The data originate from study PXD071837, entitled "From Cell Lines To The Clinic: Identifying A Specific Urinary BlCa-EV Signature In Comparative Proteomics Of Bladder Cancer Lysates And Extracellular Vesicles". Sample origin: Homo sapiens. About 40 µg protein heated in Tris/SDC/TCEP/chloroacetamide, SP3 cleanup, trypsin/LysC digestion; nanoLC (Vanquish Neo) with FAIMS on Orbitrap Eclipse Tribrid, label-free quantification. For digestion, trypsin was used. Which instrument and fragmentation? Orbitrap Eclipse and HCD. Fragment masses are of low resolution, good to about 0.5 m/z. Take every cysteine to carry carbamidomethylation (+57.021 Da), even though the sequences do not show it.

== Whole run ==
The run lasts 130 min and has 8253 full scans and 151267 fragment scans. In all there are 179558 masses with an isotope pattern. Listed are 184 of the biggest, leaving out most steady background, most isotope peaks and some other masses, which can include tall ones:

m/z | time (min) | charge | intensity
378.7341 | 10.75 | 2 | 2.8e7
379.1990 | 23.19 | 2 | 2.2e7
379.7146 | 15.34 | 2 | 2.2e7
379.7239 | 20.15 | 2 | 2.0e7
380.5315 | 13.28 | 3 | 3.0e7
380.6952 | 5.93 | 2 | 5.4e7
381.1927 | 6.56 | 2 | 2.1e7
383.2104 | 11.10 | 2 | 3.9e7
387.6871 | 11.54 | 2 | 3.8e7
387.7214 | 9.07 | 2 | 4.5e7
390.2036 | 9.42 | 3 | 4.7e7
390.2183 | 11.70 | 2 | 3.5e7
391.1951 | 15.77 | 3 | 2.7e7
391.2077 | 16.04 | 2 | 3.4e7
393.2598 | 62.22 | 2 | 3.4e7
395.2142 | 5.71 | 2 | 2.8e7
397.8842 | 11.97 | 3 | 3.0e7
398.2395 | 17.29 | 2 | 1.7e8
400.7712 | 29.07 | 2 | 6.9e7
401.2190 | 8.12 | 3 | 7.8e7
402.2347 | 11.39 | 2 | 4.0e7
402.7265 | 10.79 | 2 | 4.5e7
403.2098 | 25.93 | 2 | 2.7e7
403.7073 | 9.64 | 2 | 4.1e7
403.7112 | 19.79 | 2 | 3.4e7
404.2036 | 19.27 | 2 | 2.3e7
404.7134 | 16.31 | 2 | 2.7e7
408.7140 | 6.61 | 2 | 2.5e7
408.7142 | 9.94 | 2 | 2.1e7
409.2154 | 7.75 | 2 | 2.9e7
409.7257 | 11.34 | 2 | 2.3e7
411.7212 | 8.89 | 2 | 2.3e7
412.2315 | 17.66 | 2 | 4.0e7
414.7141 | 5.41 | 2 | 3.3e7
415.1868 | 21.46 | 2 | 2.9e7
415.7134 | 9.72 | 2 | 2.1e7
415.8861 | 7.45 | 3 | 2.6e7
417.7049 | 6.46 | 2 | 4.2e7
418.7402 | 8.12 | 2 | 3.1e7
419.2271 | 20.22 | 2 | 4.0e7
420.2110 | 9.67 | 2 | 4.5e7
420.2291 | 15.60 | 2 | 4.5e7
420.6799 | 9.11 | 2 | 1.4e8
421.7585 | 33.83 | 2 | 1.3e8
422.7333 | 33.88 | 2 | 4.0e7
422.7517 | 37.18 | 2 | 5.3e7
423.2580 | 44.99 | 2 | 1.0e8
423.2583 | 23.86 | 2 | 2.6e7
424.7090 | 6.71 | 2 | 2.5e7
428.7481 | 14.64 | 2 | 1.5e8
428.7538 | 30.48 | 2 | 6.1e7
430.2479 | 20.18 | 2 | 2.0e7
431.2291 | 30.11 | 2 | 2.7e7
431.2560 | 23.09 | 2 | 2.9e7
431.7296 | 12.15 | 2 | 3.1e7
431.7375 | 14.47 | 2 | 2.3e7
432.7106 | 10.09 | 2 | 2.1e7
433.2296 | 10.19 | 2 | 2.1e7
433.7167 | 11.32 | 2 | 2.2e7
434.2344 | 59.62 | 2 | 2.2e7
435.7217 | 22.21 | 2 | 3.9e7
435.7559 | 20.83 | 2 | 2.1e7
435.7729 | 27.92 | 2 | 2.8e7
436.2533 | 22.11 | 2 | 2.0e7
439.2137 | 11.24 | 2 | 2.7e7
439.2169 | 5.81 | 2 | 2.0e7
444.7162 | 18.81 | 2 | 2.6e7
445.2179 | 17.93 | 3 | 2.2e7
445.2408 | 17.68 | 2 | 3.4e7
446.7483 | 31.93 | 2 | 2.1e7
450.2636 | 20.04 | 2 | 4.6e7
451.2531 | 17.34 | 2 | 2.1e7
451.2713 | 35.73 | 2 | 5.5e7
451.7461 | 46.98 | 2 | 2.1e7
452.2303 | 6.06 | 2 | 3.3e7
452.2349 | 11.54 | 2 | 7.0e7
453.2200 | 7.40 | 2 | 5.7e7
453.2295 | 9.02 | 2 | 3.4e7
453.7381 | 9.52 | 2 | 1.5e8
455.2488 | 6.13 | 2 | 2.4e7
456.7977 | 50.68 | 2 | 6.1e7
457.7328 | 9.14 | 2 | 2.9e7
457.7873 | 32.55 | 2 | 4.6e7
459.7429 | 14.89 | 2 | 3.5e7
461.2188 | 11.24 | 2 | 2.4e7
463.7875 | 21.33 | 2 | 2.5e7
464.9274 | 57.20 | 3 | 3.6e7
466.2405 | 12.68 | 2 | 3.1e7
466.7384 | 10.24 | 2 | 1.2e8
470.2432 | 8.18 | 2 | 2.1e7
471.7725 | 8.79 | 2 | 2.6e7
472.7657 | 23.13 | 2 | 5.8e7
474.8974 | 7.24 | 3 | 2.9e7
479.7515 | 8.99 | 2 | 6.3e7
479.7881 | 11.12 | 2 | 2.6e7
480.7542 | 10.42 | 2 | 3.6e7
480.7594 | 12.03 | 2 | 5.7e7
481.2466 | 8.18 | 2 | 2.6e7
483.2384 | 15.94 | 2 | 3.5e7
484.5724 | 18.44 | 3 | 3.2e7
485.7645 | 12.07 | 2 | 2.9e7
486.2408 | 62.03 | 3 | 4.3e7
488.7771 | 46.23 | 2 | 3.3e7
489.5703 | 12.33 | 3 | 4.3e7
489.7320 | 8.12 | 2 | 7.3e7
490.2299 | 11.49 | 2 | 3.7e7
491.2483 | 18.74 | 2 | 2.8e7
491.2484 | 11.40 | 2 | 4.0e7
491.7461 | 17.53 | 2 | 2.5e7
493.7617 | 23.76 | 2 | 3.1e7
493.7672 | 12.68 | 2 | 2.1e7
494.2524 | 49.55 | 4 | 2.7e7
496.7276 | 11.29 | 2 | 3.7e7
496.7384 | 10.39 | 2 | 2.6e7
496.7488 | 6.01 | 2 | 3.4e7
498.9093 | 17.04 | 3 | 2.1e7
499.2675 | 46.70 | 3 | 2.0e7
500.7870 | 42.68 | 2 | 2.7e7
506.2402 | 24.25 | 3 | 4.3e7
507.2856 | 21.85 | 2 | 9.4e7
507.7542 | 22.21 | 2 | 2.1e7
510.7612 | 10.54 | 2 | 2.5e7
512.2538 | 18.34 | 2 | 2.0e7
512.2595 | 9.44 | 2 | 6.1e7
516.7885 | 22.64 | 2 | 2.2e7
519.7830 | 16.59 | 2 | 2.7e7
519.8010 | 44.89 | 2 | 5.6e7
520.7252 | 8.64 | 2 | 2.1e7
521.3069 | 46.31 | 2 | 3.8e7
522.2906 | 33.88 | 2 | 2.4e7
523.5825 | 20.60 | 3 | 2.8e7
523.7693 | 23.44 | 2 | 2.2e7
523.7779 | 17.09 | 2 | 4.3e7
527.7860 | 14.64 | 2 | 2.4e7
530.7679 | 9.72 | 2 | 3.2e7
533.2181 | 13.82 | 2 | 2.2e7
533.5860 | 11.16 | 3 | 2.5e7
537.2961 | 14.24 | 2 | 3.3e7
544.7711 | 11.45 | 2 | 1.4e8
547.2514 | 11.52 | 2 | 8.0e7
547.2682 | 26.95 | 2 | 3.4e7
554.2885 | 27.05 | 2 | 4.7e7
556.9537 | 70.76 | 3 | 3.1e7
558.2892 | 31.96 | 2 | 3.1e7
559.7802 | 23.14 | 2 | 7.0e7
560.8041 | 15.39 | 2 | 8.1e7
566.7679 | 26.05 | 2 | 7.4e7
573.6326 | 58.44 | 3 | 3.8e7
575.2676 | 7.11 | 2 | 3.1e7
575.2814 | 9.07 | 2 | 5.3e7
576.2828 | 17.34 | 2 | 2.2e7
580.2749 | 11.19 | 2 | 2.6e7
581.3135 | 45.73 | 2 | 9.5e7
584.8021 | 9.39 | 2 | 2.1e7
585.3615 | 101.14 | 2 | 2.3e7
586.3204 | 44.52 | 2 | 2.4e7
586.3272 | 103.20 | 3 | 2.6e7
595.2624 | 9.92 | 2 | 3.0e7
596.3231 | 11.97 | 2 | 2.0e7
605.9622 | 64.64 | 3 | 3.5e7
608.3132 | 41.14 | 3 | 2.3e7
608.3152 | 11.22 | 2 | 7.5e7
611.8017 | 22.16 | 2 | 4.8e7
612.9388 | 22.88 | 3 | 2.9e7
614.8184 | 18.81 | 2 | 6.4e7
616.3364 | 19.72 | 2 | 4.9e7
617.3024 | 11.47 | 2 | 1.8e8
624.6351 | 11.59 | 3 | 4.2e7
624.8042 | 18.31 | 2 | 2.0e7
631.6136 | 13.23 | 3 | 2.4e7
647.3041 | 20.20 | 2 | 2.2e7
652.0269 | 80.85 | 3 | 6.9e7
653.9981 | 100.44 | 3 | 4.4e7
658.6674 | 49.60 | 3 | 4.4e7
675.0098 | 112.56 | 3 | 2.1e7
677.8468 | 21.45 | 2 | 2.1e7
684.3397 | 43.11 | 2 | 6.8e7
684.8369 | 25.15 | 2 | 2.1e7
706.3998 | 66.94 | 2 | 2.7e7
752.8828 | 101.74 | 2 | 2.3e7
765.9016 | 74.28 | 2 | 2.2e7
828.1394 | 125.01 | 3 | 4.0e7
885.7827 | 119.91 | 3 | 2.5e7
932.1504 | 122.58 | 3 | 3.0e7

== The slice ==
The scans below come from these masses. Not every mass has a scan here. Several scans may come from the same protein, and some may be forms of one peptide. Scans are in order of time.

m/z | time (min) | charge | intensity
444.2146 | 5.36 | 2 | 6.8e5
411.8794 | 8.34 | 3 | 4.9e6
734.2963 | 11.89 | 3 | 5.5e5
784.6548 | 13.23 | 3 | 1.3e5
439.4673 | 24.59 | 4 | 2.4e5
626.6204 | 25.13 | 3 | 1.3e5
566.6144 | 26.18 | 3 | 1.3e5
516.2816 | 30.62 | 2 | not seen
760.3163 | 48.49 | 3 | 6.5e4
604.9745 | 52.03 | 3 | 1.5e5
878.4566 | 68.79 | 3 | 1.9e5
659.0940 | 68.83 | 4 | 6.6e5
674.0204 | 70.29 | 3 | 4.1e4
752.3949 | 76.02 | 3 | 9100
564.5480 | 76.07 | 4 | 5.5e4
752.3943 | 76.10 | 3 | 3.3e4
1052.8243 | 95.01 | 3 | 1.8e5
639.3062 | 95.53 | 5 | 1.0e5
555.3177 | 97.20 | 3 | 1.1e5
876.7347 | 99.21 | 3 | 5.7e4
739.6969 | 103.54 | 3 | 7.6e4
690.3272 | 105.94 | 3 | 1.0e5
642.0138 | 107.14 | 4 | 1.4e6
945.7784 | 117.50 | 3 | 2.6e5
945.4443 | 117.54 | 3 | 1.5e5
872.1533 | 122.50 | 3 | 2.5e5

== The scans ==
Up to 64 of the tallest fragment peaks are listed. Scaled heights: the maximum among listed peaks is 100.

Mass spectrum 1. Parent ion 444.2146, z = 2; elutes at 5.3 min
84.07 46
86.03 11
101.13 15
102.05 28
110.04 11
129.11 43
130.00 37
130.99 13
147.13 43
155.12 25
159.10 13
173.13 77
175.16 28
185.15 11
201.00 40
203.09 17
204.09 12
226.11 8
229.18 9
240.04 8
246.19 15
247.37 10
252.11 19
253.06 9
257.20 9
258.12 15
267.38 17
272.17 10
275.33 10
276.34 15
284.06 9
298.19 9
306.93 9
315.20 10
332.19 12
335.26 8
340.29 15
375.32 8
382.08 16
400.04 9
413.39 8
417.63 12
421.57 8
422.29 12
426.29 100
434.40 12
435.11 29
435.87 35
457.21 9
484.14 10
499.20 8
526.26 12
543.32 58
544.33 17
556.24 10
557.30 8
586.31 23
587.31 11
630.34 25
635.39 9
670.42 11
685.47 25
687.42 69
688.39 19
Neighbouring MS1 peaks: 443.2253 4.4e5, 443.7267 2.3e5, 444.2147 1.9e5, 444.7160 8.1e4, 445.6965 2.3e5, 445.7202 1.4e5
Putative peptide: AEGSPNQGK
Match probability: 0.99
Protein: Ribosome-binding protein 1 (RRBP1, Q9P2E9)
Annotated peaks: [(147.13, "y1"), (332.19, "y3"), (543.32, "y5"), (272.17, "y5^2+"), (630.34, "y6"), (687.42, "y7"), (201.00, "b2"), (258.12, "b3"), (556.24, "b6"), (129.11, "y1-H2O"), (315.20, "y3-NH3"), (526.26, "y5-NH3"), (240.04, "b3-H2O"), (173.13, "a2"), (544.33, "y5 M+1"), (688.39, "y7 M+1")]

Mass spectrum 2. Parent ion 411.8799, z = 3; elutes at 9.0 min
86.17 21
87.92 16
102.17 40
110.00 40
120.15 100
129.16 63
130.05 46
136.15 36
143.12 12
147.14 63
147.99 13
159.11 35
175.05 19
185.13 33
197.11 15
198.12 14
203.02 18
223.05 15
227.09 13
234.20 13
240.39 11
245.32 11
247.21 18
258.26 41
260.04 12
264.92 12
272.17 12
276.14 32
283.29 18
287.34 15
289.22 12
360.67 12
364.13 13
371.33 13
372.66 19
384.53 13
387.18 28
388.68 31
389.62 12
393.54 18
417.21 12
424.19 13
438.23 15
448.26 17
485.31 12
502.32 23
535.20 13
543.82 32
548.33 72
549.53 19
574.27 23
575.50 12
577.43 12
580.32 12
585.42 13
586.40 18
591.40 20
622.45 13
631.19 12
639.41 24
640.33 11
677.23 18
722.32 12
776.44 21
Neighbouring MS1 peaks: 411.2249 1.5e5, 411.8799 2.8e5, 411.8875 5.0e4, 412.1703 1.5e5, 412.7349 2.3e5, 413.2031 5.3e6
Putative peptide: no reliable match

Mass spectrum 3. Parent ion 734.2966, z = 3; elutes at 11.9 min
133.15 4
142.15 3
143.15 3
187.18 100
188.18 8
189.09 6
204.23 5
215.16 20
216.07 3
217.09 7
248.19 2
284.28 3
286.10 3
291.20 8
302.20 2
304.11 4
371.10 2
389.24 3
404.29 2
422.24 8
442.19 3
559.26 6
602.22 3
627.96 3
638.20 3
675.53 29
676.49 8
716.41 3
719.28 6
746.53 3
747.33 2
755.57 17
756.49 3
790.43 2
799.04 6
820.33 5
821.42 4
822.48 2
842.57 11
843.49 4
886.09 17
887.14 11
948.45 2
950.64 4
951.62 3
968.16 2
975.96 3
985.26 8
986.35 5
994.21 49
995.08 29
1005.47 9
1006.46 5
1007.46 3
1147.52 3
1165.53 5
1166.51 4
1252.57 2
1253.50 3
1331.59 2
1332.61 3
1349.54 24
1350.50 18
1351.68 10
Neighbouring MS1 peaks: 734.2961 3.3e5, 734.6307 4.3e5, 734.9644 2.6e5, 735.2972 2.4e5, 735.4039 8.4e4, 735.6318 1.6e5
Putative peptide: TISESSSCPSCGQTCHMSGK
Match probability: 0.99
Protein: Proline-rich protein 11 (PRR11, Q96HE9)
Annotated peaks: [(204.23, "y2"), (291.20, "y3"), (422.24, "y4"), (559.26, "y5"), (719.28, "y6"), (820.33, "y7"), (948.45, "y8"), (1005.47, "y9"), (1165.53, "y10"), (1252.57, "y11"), (1349.54, "y12"), (675.53, "y12^2+"), (755.57, "y13^2+"), (799.04, "y14^2+"), (842.57, "y15^2+"), (886.09, "y16^2+"), (994.21, "y18^2+"), (215.16, "b2"), (302.20, "b3"), (1253.50, "b12"), (404.29, "y4-H2O"), (1331.59, "y12-H2O"), (284.28, "b3-H2O"), (187.18, "a2"), (985.26, "y18-H2O^2+ or y18-NH3^2+"), (1006.46, "y9 M+1"), (1166.51, "y10 M+1"), (1350.50, "y12 M+1")]

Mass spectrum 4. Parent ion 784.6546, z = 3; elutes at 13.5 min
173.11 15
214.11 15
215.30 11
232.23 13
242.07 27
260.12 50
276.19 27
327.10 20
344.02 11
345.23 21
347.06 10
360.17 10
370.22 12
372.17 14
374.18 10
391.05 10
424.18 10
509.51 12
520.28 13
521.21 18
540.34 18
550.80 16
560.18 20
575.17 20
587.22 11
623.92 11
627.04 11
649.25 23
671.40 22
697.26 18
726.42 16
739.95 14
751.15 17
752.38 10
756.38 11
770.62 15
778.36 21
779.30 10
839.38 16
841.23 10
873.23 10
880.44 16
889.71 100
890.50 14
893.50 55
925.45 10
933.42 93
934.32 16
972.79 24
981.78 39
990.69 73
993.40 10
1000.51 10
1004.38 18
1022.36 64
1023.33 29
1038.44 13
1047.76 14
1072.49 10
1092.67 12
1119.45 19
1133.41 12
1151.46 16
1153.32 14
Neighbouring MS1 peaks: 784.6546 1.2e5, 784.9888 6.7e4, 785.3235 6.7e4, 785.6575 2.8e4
Putative peptide: N(+0.98)GSLDSPGKQDTEEDEEEDEK
Match probability: 0.95
Protein: Nuclear migration protein nudC (NUDC, Q9Y266)
Annotated peaks: [(276.19, "y2"), (520.28, "y4"), (649.25, "y5"), (778.36, "y6"), (893.50, "y7"), (1022.36, "y8"), (1151.46, "y9"), (627.04, "y10^2+"), (889.71, "y15^2+"), (990.69, "y17^2+"), (1119.45, "y20^2+"), (173.11, "b2"), (260.12, "b3"), (575.17, "b6"), (550.80, "b11^2+"), (981.78, "b18^2+"), (374.18, "y3-NH3"), (1004.38, "y8-H2O"), (1133.41, "y9-H2O"), (242.07, "b3-H2O"), (839.38, "b9-H2O"), (345.23, "a4"), (779.30, "y6 M+1"), (1023.33, "y8 M+1")]

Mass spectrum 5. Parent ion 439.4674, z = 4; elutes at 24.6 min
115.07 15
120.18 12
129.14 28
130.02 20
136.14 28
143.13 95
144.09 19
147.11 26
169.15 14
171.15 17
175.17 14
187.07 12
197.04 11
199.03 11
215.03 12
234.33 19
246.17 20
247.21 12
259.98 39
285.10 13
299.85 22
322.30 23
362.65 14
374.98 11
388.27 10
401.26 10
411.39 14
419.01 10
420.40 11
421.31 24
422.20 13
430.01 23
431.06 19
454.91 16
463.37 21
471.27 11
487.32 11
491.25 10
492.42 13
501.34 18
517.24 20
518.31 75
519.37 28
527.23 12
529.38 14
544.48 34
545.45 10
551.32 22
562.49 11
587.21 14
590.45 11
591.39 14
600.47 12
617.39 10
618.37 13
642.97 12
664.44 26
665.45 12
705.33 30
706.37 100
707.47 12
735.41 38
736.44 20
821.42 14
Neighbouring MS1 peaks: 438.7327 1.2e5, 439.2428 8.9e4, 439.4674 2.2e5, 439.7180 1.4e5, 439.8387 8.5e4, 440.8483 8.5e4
Putative peptide: KREDYESQSNPVFR
Match probability: 0.99
Protein: Chloride channel CLIC-like protein 1 (CLCC1, Q96S66)
Annotated peaks: [(175.17, "y1"), (322.30, "y2"), (421.31, "y3"), (518.31, "y4"), (259.98, "y4^2+"), (285.10, "b2"), (143.13, "b2^2+"), (529.38, "b4"), (821.42, "b6"), (411.39, "b6^2+"), (454.91, "b7^2+"), (562.49, "b9^2+"), (501.34, "y4-NH3 or a4"), (120.18, "immonium F"), (136.14, "immonium Y"), (519.37, "y4 M+1")]

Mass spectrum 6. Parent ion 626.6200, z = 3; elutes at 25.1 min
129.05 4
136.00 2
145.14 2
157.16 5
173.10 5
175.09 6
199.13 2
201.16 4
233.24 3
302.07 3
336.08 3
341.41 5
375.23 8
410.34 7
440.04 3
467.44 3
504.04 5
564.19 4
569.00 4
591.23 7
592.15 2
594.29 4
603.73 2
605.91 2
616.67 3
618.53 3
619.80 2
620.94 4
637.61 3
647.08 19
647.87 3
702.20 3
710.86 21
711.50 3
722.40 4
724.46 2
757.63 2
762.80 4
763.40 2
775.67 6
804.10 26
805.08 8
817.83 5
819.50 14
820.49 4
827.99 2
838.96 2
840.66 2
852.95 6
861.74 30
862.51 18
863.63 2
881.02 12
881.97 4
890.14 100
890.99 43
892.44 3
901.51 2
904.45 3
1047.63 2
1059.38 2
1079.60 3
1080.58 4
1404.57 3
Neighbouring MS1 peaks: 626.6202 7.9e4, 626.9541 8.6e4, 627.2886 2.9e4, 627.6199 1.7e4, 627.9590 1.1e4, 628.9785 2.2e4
Putative peptide: VGN(+0.98)GEQGRPYPMTDAER
Match probability: 0.80
Next best: another sequence or form 0.20
Protein: Polypeptide N-acetylgalactosaminyltransferase 10 (GALNT10, Q86SR1), if the peptide is right
Annotated peaks: [(175.09, "y1"), (375.23, "y3"), (591.23, "y5"), (722.40, "y6"), (819.50, "y7"), (410.34, "y7^2+"), (1079.60, "y9"), (618.53, "y10^2+"), (647.08, "y11^2+"), (710.86, "y12^2+"), (775.67, "y13^2+"), (804.10, "y14^2+"), (861.74, "y15^2+"), (890.14, "y16^2+"), (1059.38, "b10"), (881.02, "y16-H2O^2+"), (129.05, "a2"), (136.00, "immonium Y"), (592.15, "y5 M+1"), (820.49, "y7 M+1")]

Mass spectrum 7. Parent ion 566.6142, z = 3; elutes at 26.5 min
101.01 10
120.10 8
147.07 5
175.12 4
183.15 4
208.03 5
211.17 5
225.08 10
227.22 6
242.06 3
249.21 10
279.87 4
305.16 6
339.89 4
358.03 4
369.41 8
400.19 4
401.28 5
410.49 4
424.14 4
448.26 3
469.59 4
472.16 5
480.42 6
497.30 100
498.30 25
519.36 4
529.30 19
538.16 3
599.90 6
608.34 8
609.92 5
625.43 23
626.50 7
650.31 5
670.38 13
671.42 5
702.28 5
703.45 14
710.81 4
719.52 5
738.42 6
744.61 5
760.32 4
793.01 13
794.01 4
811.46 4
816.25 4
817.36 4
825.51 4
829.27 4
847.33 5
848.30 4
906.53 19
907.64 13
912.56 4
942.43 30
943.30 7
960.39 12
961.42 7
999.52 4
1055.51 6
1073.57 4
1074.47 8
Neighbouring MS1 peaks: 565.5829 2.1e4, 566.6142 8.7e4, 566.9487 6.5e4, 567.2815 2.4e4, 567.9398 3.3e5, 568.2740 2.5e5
Putative peptide: LPECGSGDGSLQPPRK
Match probability: 0.99
Protein: DNA-directed RNA polymerase, mitochondrial (POLRMT, O00411)
Annotated peaks: [(147.07, "y1"), (497.30, "y4"), (249.21, "y4^2+"), (625.43, "y5"), (738.42, "y6"), (825.51, "y7"), (599.90, "y12^2+"), (744.61, "y14^2+"), (793.01, "y15^2+"), (211.17, "b2"), (816.25, "b8"), (960.39, "b10"), (1073.57, "b11"), (608.34, "y5-NH3"), (942.43, "b10-H2O"), (183.15, "a2"), (529.30, "y15^3+ or a5"), (498.30, "y4 M+1"), (626.50, "y5 M+1"), (943.30, "b10-H2O M+1"), (961.42, "b10 M+1")]

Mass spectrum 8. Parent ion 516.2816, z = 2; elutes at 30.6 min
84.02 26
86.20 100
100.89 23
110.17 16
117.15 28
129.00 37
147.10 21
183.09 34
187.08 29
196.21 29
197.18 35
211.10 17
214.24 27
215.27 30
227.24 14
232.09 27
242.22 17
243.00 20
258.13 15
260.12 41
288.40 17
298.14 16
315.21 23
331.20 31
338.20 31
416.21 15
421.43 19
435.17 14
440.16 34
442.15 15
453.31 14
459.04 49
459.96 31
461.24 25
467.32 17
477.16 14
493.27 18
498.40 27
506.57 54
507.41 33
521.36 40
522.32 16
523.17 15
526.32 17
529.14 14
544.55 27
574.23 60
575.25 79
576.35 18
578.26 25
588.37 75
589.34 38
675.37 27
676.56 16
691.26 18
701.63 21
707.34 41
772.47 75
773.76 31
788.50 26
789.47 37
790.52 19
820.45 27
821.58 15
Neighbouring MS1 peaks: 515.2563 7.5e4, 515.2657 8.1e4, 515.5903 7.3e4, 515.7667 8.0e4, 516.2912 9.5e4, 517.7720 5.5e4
Putative peptide: CVPTDKAIK
Match probability: 0.99
Protein: Putative ribosomal protein eS26-like (RPS26P11, Q5JNZ5)
Annotated peaks: [(147.10, "y1"), (331.20, "y3"), (574.23, "y5"), (675.37, "y6"), (338.20, "y6^2+"), (772.47, "y7"), (129.00, "y1-H2O"), (440.16, "b4-H2O"), (232.09, "a2"), (260.12, "y2 or b2"), (86.20, "immonium L/I")]

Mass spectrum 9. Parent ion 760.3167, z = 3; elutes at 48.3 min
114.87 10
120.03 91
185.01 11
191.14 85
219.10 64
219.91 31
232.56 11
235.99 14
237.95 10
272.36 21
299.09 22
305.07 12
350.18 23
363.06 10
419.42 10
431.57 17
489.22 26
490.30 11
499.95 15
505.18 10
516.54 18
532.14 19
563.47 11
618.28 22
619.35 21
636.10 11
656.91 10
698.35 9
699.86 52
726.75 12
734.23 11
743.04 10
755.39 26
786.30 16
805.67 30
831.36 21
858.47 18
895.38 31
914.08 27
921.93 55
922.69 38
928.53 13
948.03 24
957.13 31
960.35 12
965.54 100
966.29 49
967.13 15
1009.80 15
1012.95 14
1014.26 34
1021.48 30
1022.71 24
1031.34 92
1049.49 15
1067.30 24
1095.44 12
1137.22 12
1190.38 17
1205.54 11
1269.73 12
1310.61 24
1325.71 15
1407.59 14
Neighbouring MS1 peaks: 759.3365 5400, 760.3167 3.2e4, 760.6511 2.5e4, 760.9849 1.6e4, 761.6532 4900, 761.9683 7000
Putative peptide: FAMSPSNFSSSDCQDEEGRK
Match probability: 0.90
Protein: DNA polymerase subunit gamma-2 (POLG2, Q9UHN1)
Annotated peaks: [(489.22, "y4"), (618.28, "y5"), (1021.48, "y8"), (1310.61, "y11"), (921.93, "y16^2+"), (965.54, "y17^2+"), (1031.34, "y18^2+"), (219.10, "b2"), (350.18, "b3"), (831.36, "b15^2+"), (960.35, "b17^2+"), (1067.30, "b19^2+"), (563.47, "b11-H2O^2+"), (191.14, "a2"), (120.03, "immonium F"), (490.30, "y4 M+1")]

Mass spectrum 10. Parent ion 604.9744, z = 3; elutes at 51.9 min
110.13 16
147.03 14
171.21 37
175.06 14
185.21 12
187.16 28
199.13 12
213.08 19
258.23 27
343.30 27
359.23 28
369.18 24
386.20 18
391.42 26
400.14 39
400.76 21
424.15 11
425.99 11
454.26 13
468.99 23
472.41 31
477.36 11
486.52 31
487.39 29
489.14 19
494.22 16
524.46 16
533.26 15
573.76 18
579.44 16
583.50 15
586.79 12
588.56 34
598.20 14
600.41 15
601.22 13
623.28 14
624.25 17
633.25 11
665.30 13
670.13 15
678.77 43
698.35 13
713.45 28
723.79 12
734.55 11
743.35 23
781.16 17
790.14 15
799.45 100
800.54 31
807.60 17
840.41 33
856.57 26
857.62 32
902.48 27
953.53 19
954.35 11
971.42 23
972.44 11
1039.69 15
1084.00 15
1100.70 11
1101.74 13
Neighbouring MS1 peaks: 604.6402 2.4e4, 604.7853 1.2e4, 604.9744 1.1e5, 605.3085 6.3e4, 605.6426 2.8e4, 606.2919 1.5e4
Putative peptide: TLQEQLEN(+0.98)GPNTQLAR
Match probability: 0.95
Protein: Ribosome-binding protein 1 (RRBP1, Q9P2E9)
Annotated peaks: [(175.06, "y1"), (359.23, "y3"), (588.56, "y5"), (799.45, "y7"), (971.42, "y9"), (486.52, "y9^2+"), (1100.70, "y10"), (343.30, "b3"), (472.41, "b4"), (600.41, "b5"), (713.45, "b6"), (454.26, "b4-H2O"), (187.16, "a2"), (856.57, "y8 or y15^2+"), (800.54, "y7 M+1"), (972.44, "y9 M+1")]

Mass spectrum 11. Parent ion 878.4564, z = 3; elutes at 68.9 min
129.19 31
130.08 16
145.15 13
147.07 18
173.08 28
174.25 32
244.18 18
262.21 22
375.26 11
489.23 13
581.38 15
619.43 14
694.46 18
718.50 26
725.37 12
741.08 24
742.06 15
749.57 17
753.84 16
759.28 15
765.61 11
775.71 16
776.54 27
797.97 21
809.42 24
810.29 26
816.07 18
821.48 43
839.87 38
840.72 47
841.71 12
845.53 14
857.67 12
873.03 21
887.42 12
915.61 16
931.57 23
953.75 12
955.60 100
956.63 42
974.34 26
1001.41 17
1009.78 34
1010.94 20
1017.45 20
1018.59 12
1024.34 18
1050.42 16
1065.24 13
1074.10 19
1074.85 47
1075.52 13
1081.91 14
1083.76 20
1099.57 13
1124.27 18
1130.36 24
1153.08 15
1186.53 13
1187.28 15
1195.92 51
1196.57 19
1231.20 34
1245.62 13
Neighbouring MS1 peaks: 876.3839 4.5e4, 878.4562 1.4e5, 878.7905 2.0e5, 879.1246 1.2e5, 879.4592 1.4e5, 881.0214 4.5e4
Putative peptide: GACPKSYGFNAARLANLPEEVIQK
Match probability: 0.90
Protein: DNA mismatch repair protein Msh6 (MSH6, P52701)
Annotated peaks: [(147.07, "y1"), (955.60, "y8"), (741.08, "y13^2+"), (776.54, "y14^2+"), (1017.45, "y18^2+"), (129.19, "b2"), (821.48, "b8"), (839.87, "b16^2+"), (1009.78, "b19^2+"), (1074.10, "b20^2+"), (1065.24, "b20-H2O^2+"), (956.63, "y8 M+1")]

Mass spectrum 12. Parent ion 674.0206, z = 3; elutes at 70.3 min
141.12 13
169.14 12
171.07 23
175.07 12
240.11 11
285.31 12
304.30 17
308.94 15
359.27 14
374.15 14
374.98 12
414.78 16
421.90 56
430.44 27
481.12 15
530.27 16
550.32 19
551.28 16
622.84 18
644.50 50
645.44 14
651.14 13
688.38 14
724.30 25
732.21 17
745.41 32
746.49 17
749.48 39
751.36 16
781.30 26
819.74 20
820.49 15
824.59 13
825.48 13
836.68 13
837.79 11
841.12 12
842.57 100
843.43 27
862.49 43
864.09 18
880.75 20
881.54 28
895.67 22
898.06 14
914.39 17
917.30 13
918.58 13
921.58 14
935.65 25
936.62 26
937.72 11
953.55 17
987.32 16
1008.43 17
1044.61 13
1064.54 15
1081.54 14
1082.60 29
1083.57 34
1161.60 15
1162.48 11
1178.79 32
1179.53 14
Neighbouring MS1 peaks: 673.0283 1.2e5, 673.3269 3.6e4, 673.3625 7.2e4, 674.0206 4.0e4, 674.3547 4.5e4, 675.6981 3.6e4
Putative peptide: VAEIHQALNSDPTDVAALR
Match probability: 0.99
Protein: TBC1 domain family member 20 (TBC1D20, Q96BZ9)
Annotated peaks: [(175.07, "y1"), (359.27, "y3"), (430.44, "y4"), (644.50, "y6"), (745.41, "y7"), (842.57, "y8"), (421.90, "y8^2+"), (1044.61, "y10"), (171.07, "b2"), (550.32, "b5"), (749.48, "b7"), (862.49, "b8"), (1178.79, "b11"), (824.59, "y8-H2O"), (825.48, "y8-NH3"), (645.44, "y6 M+1"), (843.43, "y8 M+1")]

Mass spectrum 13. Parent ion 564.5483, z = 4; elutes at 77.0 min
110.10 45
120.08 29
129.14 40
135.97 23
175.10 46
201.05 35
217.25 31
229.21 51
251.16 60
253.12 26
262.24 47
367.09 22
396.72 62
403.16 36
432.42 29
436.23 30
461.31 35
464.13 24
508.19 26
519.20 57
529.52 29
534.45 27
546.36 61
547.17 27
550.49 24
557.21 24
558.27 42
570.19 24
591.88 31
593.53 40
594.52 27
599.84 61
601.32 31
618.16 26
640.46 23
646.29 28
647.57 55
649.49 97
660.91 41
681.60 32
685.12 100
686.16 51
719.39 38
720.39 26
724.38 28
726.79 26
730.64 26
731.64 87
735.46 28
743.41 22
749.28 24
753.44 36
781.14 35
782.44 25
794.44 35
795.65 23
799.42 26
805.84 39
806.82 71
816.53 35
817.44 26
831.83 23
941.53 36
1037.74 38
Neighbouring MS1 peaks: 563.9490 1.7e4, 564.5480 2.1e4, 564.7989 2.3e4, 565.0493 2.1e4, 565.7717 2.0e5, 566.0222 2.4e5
Putative peptide: IHQNTPLHWAVAAGNVNAVDK
Match probability: 0.99
Protein: Palmitoyltransferase ZDHHC13 (ZDHHC13, Q8IUH4)
Annotated peaks: [(262.24, "y2"), (432.42, "y4"), (546.36, "y5"), (816.53, "y8"), (529.52, "y11^2+"), (726.79, "y14^2+"), (831.83, "y16^2+"), (251.16, "b2"), (941.53, "b8"), (599.84, "b10^2+"), (649.49, "b11^2+"), (685.12, "b12^2+"), (749.28, "b14^2+"), (805.84, "b15^2+"), (129.14, "y1-H2O"), (799.42, "y8-NH3"), (640.46, "b11-H2O^2+"), (110.10, "immonium H"), (547.17, "y5 M+1")]

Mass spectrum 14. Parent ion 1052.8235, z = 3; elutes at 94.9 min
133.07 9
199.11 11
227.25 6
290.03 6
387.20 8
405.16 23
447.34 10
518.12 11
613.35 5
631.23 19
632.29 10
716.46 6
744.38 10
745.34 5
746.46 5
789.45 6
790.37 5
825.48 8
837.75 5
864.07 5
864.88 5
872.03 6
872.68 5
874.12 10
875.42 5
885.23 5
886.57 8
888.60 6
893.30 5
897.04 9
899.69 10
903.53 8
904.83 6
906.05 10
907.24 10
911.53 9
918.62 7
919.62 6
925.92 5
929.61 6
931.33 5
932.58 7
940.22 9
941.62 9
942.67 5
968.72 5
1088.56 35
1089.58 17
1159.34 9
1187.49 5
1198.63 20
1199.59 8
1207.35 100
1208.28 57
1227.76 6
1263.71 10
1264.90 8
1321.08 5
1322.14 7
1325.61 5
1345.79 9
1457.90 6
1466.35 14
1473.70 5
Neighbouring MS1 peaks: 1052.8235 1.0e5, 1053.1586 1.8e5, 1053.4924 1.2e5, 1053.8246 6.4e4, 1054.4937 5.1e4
Putative peptide: LLCEDLPGTEDFVGHQGTVPSDNIDSQGR
Match probability: 0.90
Protein: Beta-2 adrenergic receptor (ADRB2, P07550)
Annotated peaks: [(447.34, "y4"), (789.45, "y7"), (1088.56, "y10"), (1187.49, "y11"), (1345.79, "y13"), (1473.70, "y14"), (1207.35, "y23^2+"), (1263.71, "y24^2+"), (1321.08, "y25^2+"), (227.25, "b2"), (387.20, "b3"), (631.23, "b5"), (744.38, "b6"), (886.57, "y8-H2O"), (825.48, "y16-H2O^2+"), (613.35, "b5-H2O"), (199.11, "a2"), (716.46, "a6"), (632.29, "b5 M+1"), (745.34, "b6 M+1"), (1089.58, "y10 M+1")]

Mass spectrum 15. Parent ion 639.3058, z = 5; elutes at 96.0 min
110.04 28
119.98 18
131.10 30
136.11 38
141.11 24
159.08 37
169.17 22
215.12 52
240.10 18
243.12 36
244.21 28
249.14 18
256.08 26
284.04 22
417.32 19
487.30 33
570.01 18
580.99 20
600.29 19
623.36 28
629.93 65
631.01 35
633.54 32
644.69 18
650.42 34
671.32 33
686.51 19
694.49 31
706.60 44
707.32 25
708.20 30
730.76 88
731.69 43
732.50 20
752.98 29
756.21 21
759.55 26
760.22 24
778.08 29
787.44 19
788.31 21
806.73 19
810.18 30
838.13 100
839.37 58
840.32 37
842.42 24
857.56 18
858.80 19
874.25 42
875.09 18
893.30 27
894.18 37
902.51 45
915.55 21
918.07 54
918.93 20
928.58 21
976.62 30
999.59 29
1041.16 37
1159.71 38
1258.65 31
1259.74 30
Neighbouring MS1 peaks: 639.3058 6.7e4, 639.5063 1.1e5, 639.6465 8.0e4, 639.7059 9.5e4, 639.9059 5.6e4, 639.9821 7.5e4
Putative peptide: ASDPAAYVSHLPVHQDGSCN(+0.98)GLQHYAALGR
Match probability: 0.85
Next best: ASDPAAYVSHLPVHQ(+0.98)DGSCNGLQHYAALGR 0.05
Protein: DNA-directed RNA polymerase, mitochondrial (POLRMT, O00411)
Annotated peaks (best match): [(487.30, "y5"), (650.42, "y6"), (787.44, "y7"), (915.55, "y8"), (752.98, "y14^2+"), (810.18, "y15^2+"), (874.25, "y16^2+"), (1041.16, "y19^2+"), (694.49, "y19^3+"), (806.73, "y22^3+"), (894.18, "y24^3+"), (918.07, "y25^3+"), (159.08, "b2"), (999.59, "b10"), (760.22, "b22^3+"), (141.11, "b2-H2O"), (256.08, "b3-H2O"), (131.10, "a2"), (110.04, "immonium H"), (136.11, "immonium Y")]

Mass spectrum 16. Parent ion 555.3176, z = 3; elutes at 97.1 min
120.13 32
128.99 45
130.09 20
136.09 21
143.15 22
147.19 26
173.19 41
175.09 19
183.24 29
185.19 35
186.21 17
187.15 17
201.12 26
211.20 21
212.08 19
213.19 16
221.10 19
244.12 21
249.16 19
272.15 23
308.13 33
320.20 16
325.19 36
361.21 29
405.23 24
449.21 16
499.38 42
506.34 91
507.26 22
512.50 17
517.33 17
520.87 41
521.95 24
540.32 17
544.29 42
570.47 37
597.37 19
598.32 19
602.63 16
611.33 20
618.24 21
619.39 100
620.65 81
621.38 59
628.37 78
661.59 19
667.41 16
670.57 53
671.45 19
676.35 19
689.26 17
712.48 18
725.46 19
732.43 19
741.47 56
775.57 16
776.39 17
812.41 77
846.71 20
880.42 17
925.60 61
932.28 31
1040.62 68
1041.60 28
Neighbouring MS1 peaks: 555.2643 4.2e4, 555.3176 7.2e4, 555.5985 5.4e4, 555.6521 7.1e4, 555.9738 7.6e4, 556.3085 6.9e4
Putative peptide: NPLVTVSDLQHVTLK
Match probability: 0.99
Protein: Proline-rich protein 11 (PRR11, Q96HE9)
Annotated peaks: [(147.19, "y1"), (361.21, "y3"), (597.37, "y5"), (725.46, "y6"), (1040.62, "y9"), (520.87, "y9^2+"), (570.47, "y10^2+"), (620.65, "y11^2+"), (670.57, "y12^2+"), (775.57, "y14^2+"), (325.19, "b3"), (1041.60, "y9 M+1")]

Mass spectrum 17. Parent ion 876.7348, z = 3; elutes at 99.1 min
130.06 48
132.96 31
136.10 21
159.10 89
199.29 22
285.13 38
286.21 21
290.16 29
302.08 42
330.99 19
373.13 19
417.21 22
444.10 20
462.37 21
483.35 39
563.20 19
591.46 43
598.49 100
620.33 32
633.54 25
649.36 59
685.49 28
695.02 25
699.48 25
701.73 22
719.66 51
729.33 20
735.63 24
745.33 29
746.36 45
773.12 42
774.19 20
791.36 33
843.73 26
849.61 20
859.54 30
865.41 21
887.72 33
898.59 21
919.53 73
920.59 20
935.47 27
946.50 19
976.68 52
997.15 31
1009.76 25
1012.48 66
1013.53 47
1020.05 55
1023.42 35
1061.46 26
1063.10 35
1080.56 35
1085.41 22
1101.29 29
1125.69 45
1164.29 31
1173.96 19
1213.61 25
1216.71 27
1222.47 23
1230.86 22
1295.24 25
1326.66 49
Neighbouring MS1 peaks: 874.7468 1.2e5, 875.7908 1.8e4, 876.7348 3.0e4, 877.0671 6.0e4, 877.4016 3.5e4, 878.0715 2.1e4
Putative peptide: WDCESICSTYSNLYNHPQLIK
Match probability: 0.99
Protein: Protein LTV1 homolog (LTV1, Q96GA3)
Annotated peaks: [(373.13, "y3"), (598.49, "y5"), (735.63, "y6"), (849.61, "y7"), (1012.48, "y8"), (1125.69, "y9"), (620.33, "y10^2+"), (1326.66, "y11"), (745.33, "y12^2+"), (919.53, "y15^2+"), (1164.29, "y19^2+"), (302.08, "b2"), (462.37, "b3"), (591.46, "b4"), (791.36, "b6"), (483.35, "y4-H2O"), (444.10, "b3-H2O"), (563.20, "a4 or y9^2+"), (136.10, "immonium Y"), (159.10, "immonium W"), (1013.53, "y8 M+1")]

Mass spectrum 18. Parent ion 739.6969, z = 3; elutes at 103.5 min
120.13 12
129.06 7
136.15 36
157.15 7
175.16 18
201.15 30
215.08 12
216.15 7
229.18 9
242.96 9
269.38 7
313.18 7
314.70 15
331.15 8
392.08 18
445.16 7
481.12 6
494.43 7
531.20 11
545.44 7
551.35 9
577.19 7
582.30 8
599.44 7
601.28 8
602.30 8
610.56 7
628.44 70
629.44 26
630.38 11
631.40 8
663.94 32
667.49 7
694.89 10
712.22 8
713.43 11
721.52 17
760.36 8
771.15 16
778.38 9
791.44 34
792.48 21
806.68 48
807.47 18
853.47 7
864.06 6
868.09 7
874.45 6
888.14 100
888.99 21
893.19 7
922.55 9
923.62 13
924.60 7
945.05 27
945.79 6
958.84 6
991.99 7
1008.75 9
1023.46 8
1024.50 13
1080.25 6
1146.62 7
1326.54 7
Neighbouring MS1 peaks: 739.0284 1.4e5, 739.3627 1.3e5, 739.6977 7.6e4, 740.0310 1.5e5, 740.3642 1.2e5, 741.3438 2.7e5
Putative peptide: NSIKVSCLGLEGNLQGDPCR
Match probability: 0.40
Next best: another sequence or form 0.60
Protein: Rho guanine nucleotide exchange factor 25 (ARHGEF25, Q86VW2), if the peptide is right
Annotated peaks: [(175.16, "y1"), (888.14, "y16^2+"), (1008.75, "y18^2+"), (157.15, "y1-H2O")]

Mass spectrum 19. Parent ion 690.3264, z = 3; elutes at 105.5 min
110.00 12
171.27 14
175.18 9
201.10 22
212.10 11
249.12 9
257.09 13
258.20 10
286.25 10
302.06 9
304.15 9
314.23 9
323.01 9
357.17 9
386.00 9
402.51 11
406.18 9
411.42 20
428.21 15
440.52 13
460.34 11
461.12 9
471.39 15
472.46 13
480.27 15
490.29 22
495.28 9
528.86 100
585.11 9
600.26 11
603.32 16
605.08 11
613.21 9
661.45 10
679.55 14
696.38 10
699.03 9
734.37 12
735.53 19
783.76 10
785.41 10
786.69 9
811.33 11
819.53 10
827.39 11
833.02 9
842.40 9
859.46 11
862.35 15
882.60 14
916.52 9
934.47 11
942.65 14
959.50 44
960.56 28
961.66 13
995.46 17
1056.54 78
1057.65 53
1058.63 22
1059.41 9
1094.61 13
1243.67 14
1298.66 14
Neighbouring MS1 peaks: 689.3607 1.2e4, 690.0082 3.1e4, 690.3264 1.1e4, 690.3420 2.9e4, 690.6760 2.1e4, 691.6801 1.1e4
Putative peptide: unidentified

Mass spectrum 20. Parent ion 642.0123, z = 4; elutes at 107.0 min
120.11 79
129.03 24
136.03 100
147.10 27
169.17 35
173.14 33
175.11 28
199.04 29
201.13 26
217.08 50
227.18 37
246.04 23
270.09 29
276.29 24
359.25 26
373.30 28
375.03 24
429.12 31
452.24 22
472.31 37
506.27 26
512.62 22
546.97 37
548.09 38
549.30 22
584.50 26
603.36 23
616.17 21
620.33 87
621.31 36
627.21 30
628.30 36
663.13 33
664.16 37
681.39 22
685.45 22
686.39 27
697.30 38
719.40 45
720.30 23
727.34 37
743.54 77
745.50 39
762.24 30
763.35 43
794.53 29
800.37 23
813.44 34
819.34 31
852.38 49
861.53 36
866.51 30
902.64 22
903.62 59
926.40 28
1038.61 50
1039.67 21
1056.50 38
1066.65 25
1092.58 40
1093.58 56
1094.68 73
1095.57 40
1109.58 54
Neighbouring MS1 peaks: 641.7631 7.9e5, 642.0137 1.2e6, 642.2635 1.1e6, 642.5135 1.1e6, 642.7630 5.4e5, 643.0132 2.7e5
Putative peptide: RHASSSDDFSDFSDDSDFSPSEK
Match probability: 0.75
Next best: another sequence or form 0.25
Annotated peaks: [(147.10, "y1"), (276.29, "y2"), (506.27, "y9^2+"), (452.24, "b4"), (270.09, "b5^2+"), (603.36, "b11^2+"), (129.03, "a1 or y1-H2O"), (120.11, "immonium F")]

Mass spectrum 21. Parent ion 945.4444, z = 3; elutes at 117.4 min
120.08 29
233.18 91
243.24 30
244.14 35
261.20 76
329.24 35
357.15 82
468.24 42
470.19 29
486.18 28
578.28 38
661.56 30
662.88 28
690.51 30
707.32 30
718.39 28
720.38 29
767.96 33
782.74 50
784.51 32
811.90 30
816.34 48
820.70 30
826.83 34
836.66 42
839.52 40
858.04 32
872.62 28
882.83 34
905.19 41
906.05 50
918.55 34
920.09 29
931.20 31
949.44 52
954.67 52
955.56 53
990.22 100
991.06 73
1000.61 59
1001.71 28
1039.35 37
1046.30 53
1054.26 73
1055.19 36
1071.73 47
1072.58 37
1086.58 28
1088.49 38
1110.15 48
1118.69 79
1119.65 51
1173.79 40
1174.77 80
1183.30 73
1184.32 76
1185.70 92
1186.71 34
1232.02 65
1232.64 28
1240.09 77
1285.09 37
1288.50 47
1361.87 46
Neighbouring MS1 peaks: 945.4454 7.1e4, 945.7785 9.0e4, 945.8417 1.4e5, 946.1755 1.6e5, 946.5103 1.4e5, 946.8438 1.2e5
Putative peptide: IGGELEEQAVMLEDFSHELESTQSR
Match probability: 0.99
Protein: Syntaxin-6 (STX6, O43752)
Annotated peaks: [(578.28, "y5"), (707.32, "y6"), (949.44, "y8"), (1086.58, "y9"), (1173.79, "y10"), (718.39, "y12^2+"), (782.74, "y13^2+"), (839.52, "y14^2+"), (905.19, "y15^2+"), (954.67, "y16^2+"), (990.22, "y17^2+"), (1054.26, "y18^2+"), (1118.69, "y19^2+"), (1183.30, "y20^2+"), (826.83, "y21^3+"), (357.15, "b4"), (470.19, "b5"), (120.08, "immonium F")]

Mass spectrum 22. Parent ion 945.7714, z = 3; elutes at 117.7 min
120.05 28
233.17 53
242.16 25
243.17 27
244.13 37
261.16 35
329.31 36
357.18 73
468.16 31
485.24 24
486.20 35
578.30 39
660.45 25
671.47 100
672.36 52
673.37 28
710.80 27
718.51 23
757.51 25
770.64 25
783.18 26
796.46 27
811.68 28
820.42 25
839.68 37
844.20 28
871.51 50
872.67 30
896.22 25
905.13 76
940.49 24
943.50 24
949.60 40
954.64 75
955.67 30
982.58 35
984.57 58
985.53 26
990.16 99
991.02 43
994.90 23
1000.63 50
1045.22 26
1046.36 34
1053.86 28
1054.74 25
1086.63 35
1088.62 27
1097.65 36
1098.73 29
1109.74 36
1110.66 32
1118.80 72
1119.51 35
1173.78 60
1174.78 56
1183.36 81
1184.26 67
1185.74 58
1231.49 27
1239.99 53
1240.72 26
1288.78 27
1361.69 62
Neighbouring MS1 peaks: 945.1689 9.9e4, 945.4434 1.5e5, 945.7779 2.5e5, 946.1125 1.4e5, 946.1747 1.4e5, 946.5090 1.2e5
Against scan 21, this peptide measures about 0.98 Da heavier. Recurring here: scan 21's y9, y12^2+, y13^2+, y14^2+, y15^2+, y16^2+, y17^2+ and y20^2+.
Putative peptide: IGGELEEQ(+0.98)AVMLEDFSHELESTQSR
Match probability: 0.85
Next best: another sequence or form 0.15
Protein: Syntaxin-6 (STX6, O43752)
Annotated peaks: [(578.30, "y5"), (820.42, "y7"), (949.60, "y8"), (1086.63, "y9"), (718.51, "y12^2+"), (783.18, "y13^2+"), (839.68, "y14^2+"), (905.13, "y15^2+"), (954.64, "y16^2+"), (990.16, "y17^2+"), (660.45, "y17^3+"), (1183.36, "y20^2+"), (1239.99, "y21^2+"), (1361.69, "y24^2+"), (357.18, "b4"), (896.22, "y15-H2O^2+"), (120.05, "immonium F")]

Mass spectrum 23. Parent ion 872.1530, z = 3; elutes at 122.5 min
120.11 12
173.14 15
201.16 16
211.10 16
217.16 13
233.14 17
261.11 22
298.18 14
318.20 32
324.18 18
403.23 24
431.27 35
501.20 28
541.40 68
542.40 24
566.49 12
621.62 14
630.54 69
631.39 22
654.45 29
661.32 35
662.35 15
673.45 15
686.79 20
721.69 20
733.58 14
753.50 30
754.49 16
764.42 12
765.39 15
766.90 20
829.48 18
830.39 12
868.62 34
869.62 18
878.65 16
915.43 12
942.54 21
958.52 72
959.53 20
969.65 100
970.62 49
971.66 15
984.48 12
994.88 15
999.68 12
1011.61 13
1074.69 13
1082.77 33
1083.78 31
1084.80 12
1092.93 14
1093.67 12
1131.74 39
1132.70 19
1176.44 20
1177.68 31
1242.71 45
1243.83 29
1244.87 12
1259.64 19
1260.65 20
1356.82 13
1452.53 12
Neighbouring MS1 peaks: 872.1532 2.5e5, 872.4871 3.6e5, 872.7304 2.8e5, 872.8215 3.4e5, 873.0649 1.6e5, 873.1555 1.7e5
Putative peptide: PYGLPVHGGPGVQLCITDVLPILAK
Match probability: 0.99
Protein: Pseudouridylate synthase RPUSD4, mitochondrial (RPUSD4, Q96CM3)
Annotated peaks: [(541.40, "y5"), (654.45, "y6"), (753.50, "y7"), (868.62, "y8"), (969.65, "y9"), (1082.77, "y10"), (1242.71, "y11"), (994.88, "y19^2+"), (1092.93, "y21^2+"), (1177.68, "y23^2+"), (261.11, "b2"), (318.20, "b3"), (431.27, "b4"), (764.42, "b7"), (1131.74, "b12"), (566.49, "b12^2+"), (630.54, "b13^2+"), (686.79, "b14^2+"), (766.90, "b15^2+"), (201.16, "y2-NH3"), (733.58, "y13-H2O^2+"), (233.14, "a2"), (403.23, "a4"), (1259.64, "b13 or y24^2+"), (542.40, "y5 M+1"), (754.49, "y7 M+1"), (869.62, "y8 M+1"), (970.62, "y9 M+1"), (1132.70, "b12 M+1"), (1243.83, "y11 M+1")]

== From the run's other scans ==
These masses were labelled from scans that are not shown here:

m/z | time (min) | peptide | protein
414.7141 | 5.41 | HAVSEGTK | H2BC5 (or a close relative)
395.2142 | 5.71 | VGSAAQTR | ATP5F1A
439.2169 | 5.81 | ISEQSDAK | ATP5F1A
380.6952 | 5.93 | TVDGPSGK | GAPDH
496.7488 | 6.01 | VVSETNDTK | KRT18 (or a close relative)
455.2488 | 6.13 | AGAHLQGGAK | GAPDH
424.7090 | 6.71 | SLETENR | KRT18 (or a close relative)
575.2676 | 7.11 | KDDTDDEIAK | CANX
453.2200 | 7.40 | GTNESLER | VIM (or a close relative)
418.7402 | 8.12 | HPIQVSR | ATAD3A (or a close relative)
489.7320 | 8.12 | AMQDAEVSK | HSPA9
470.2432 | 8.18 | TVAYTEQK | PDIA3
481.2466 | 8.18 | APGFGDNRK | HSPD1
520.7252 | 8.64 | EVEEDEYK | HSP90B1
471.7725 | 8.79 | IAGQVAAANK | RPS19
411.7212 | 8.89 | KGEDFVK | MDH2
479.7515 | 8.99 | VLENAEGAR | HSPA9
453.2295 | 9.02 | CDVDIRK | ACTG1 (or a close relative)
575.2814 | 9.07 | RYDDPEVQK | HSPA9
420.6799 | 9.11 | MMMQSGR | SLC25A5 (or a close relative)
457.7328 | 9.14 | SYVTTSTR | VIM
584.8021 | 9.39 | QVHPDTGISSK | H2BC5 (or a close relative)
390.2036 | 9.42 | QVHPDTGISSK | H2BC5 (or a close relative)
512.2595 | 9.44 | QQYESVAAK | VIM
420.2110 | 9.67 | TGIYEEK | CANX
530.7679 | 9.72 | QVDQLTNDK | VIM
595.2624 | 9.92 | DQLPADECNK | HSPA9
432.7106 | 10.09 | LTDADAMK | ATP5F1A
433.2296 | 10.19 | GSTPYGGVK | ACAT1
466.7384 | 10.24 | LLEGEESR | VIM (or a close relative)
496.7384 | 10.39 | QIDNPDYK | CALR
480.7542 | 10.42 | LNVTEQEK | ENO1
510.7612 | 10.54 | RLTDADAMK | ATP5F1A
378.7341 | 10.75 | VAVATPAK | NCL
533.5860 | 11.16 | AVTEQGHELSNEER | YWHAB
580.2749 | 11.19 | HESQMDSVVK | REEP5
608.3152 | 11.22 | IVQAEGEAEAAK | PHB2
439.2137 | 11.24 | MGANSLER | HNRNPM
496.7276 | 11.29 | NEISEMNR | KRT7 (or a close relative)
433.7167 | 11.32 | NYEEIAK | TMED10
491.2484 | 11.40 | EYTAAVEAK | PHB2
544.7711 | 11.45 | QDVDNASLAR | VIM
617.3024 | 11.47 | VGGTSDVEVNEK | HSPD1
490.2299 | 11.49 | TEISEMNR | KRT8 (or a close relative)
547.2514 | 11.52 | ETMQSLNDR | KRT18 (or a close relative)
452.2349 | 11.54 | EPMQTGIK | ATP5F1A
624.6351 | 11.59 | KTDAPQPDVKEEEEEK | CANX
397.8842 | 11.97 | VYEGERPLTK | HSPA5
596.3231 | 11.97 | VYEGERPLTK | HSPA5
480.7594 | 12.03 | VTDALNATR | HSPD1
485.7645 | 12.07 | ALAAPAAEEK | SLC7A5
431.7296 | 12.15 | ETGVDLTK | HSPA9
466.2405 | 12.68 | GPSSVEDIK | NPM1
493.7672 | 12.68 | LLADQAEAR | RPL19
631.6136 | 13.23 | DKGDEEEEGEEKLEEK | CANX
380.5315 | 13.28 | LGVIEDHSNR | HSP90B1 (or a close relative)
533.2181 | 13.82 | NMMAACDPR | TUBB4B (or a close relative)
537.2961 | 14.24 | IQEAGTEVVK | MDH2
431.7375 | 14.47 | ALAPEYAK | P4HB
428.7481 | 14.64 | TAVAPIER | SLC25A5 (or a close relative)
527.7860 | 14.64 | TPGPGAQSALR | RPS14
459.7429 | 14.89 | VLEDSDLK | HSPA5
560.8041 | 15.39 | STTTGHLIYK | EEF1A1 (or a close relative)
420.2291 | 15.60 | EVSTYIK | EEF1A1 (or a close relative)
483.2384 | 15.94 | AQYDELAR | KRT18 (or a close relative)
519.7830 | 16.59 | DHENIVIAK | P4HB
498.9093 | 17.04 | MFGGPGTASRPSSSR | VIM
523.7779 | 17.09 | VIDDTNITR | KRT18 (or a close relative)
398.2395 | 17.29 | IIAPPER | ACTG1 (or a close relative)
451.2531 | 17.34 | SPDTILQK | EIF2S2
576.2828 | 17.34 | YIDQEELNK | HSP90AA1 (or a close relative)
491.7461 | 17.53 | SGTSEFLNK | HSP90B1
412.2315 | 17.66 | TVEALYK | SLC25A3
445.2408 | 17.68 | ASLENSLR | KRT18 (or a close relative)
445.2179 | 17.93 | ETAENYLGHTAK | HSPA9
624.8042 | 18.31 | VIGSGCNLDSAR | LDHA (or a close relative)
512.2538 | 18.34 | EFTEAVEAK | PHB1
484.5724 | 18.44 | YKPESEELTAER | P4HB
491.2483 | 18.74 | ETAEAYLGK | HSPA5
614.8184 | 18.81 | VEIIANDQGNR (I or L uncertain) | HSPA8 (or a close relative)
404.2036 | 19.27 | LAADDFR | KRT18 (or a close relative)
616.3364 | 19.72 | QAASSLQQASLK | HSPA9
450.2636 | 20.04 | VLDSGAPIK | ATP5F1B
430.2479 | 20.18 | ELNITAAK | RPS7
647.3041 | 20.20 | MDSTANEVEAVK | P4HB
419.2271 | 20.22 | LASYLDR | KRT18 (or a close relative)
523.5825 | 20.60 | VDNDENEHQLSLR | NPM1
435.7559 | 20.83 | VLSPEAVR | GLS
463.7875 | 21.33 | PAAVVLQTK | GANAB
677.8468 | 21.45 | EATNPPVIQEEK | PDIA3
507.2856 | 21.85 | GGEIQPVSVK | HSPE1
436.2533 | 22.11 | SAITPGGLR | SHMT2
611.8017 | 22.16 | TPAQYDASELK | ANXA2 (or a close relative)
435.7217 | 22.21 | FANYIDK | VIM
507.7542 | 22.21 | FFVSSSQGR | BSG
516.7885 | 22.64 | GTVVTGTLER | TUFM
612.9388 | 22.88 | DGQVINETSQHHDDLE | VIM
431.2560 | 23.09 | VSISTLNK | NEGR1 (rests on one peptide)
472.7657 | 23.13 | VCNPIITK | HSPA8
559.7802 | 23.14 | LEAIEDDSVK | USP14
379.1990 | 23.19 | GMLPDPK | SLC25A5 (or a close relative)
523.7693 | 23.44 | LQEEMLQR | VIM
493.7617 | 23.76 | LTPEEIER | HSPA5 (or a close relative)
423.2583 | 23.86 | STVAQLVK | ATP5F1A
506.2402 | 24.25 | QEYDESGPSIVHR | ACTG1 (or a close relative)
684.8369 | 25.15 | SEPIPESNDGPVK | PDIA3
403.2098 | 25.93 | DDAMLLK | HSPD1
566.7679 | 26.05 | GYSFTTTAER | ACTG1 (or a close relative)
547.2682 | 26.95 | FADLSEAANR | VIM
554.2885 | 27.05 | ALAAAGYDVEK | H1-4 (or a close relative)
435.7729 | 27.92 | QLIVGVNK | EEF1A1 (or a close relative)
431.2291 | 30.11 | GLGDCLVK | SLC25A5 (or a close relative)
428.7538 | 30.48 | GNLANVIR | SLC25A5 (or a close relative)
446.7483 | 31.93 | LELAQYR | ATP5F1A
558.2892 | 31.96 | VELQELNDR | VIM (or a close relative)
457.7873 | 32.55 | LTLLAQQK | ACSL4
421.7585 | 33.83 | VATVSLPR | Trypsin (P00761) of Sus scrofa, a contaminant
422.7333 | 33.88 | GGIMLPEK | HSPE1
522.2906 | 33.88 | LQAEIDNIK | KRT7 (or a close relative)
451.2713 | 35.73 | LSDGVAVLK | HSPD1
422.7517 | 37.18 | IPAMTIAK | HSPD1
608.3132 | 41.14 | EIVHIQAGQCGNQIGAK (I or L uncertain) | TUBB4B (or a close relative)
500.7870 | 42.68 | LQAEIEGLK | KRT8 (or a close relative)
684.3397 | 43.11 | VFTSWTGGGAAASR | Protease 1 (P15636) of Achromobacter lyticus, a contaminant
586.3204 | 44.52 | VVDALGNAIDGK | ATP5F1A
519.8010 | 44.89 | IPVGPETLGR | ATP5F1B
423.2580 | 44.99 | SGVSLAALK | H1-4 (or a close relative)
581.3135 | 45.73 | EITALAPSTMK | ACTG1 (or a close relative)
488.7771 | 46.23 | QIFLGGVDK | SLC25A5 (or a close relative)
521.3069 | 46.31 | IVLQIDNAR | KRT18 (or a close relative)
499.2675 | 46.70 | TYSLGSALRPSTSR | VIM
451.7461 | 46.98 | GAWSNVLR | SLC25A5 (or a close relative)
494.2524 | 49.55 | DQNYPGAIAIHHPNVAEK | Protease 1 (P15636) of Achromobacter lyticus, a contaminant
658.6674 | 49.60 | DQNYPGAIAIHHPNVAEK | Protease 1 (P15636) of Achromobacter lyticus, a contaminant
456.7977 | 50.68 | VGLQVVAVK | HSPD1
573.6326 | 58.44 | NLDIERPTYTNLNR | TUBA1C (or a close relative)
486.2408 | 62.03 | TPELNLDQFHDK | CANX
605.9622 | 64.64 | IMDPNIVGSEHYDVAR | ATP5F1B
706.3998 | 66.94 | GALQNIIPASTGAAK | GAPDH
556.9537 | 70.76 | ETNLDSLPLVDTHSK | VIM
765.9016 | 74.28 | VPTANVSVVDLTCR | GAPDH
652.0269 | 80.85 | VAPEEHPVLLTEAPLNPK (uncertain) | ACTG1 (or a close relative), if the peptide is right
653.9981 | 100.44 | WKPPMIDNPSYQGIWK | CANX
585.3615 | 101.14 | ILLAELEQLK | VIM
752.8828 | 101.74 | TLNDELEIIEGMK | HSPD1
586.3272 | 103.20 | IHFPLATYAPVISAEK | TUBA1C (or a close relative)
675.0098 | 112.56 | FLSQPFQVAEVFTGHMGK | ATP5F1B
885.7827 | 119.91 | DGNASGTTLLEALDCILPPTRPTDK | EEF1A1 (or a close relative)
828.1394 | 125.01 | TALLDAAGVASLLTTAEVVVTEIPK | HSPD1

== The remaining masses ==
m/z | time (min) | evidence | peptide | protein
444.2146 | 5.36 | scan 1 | AEGSPNQGK | RRBP1
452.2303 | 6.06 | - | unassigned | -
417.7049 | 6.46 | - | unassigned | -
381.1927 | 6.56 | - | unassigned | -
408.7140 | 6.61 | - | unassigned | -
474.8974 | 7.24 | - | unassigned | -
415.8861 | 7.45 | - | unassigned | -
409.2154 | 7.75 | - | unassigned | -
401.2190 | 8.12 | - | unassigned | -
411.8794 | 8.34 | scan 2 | unassigned | -
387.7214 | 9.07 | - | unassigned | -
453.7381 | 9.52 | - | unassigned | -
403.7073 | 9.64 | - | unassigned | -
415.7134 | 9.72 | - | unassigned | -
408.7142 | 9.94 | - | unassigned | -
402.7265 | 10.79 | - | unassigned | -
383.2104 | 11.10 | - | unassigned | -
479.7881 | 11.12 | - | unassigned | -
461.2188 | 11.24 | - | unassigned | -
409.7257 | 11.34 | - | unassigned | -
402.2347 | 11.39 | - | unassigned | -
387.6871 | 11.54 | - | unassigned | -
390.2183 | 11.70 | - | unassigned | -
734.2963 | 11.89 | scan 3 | TISESSSCPSCGQTCHMSGK | PRR11
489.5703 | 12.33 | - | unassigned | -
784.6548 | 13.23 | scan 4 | N(+0.98)GSLDSPGKQDTEEDEEEDEK | NUDC
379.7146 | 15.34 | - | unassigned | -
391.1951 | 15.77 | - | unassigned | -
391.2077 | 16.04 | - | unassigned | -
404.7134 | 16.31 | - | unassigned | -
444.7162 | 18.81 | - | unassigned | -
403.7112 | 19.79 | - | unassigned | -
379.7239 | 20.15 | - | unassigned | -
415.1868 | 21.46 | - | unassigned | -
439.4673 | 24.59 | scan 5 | KREDYESQSNPVFR | CLCC1
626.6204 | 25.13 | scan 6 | VGN(+0.98)GEQGRPYPMTDAER (uncertain) | GALNT10, if the peptide is right
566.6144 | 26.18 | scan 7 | LPECGSGDGSLQPPRK | POLRMT
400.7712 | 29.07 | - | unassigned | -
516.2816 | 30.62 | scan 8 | CVPTDKAIK | RPS26P11
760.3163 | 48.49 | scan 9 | FAMSPSNFSSSDCQDEEGRK | POLG2
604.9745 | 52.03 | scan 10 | TLQEQLEN(+0.98)GPNTQLAR | RRBP1
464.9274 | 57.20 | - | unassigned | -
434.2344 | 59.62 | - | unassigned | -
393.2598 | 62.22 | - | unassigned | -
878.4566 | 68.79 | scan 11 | GACPKSYGFNAARLANLPEEVIQK | MSH6
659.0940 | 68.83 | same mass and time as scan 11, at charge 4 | GACPKSYGFNAARLANLPEEVIQK | MSH6
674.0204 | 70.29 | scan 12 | VAEIHQALNSDPTDVAALR | TBC1D20
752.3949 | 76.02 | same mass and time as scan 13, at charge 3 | IHQNTPLHWAVAAGNVNAVDK | ZDHHC13
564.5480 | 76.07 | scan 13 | IHQNTPLHWAVAAGNVNAVDK | ZDHHC13
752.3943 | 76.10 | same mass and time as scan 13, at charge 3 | IHQNTPLHWAVAAGNVNAVDK | ZDHHC13
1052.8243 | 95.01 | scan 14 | LLCEDLPGTEDFVGHQGTVPSDNIDSQGR | ADRB2
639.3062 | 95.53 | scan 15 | ASDPAAYVSHLPVHQDGSCN(+0.98)GLQHYAALGR (site uncertain) | POLRMT
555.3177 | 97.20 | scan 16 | NPLVTVSDLQHVTLK | PRR11
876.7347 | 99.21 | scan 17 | WDCESICSTYSNLYNHPQLIK | LTV1
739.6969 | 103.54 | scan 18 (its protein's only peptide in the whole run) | NSIKVSCLGLEGNLQGDPCR (only a guess) | ARHGEF25, if the peptide is right (rests on one peptide)
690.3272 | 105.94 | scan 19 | unassigned | -
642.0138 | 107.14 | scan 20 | RHASSSDDFSDFSDDSDFSPSEK (uncertain) | -
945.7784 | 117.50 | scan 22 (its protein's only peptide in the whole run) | IGGELEEQ(+0.98)AVMLEDFSHELESTQSR | STX6 (rests on one peptide)
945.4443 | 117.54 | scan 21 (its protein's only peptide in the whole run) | IGGELEEQAVMLEDFSHELESTQSR | STX6 (rests on one peptide)
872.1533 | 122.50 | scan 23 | PYGLPVHGGPGVQLCITDVLPILAK | RPUSD4
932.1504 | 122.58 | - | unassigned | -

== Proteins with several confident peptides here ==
- Scans 1 and 10: 2 peptides of Ribosome-binding protein 1 (RRBP1, Q9P2E9). These scans cover residues 580-588 and 782-797 of its 1410 residues.
- Scans 3 and 16: 2 peptides of Proline-rich protein 11 (PRR11, Q96HE9). These scans cover residues 135-154 and 257-271 of its 360 residues.
- Scans 7 and 15: 2 peptides of DNA-directed RNA polymerase, mitochondrial (POLRMT, O00411). These scans cover residues 91-106 and 907-936 of its 1230 residues.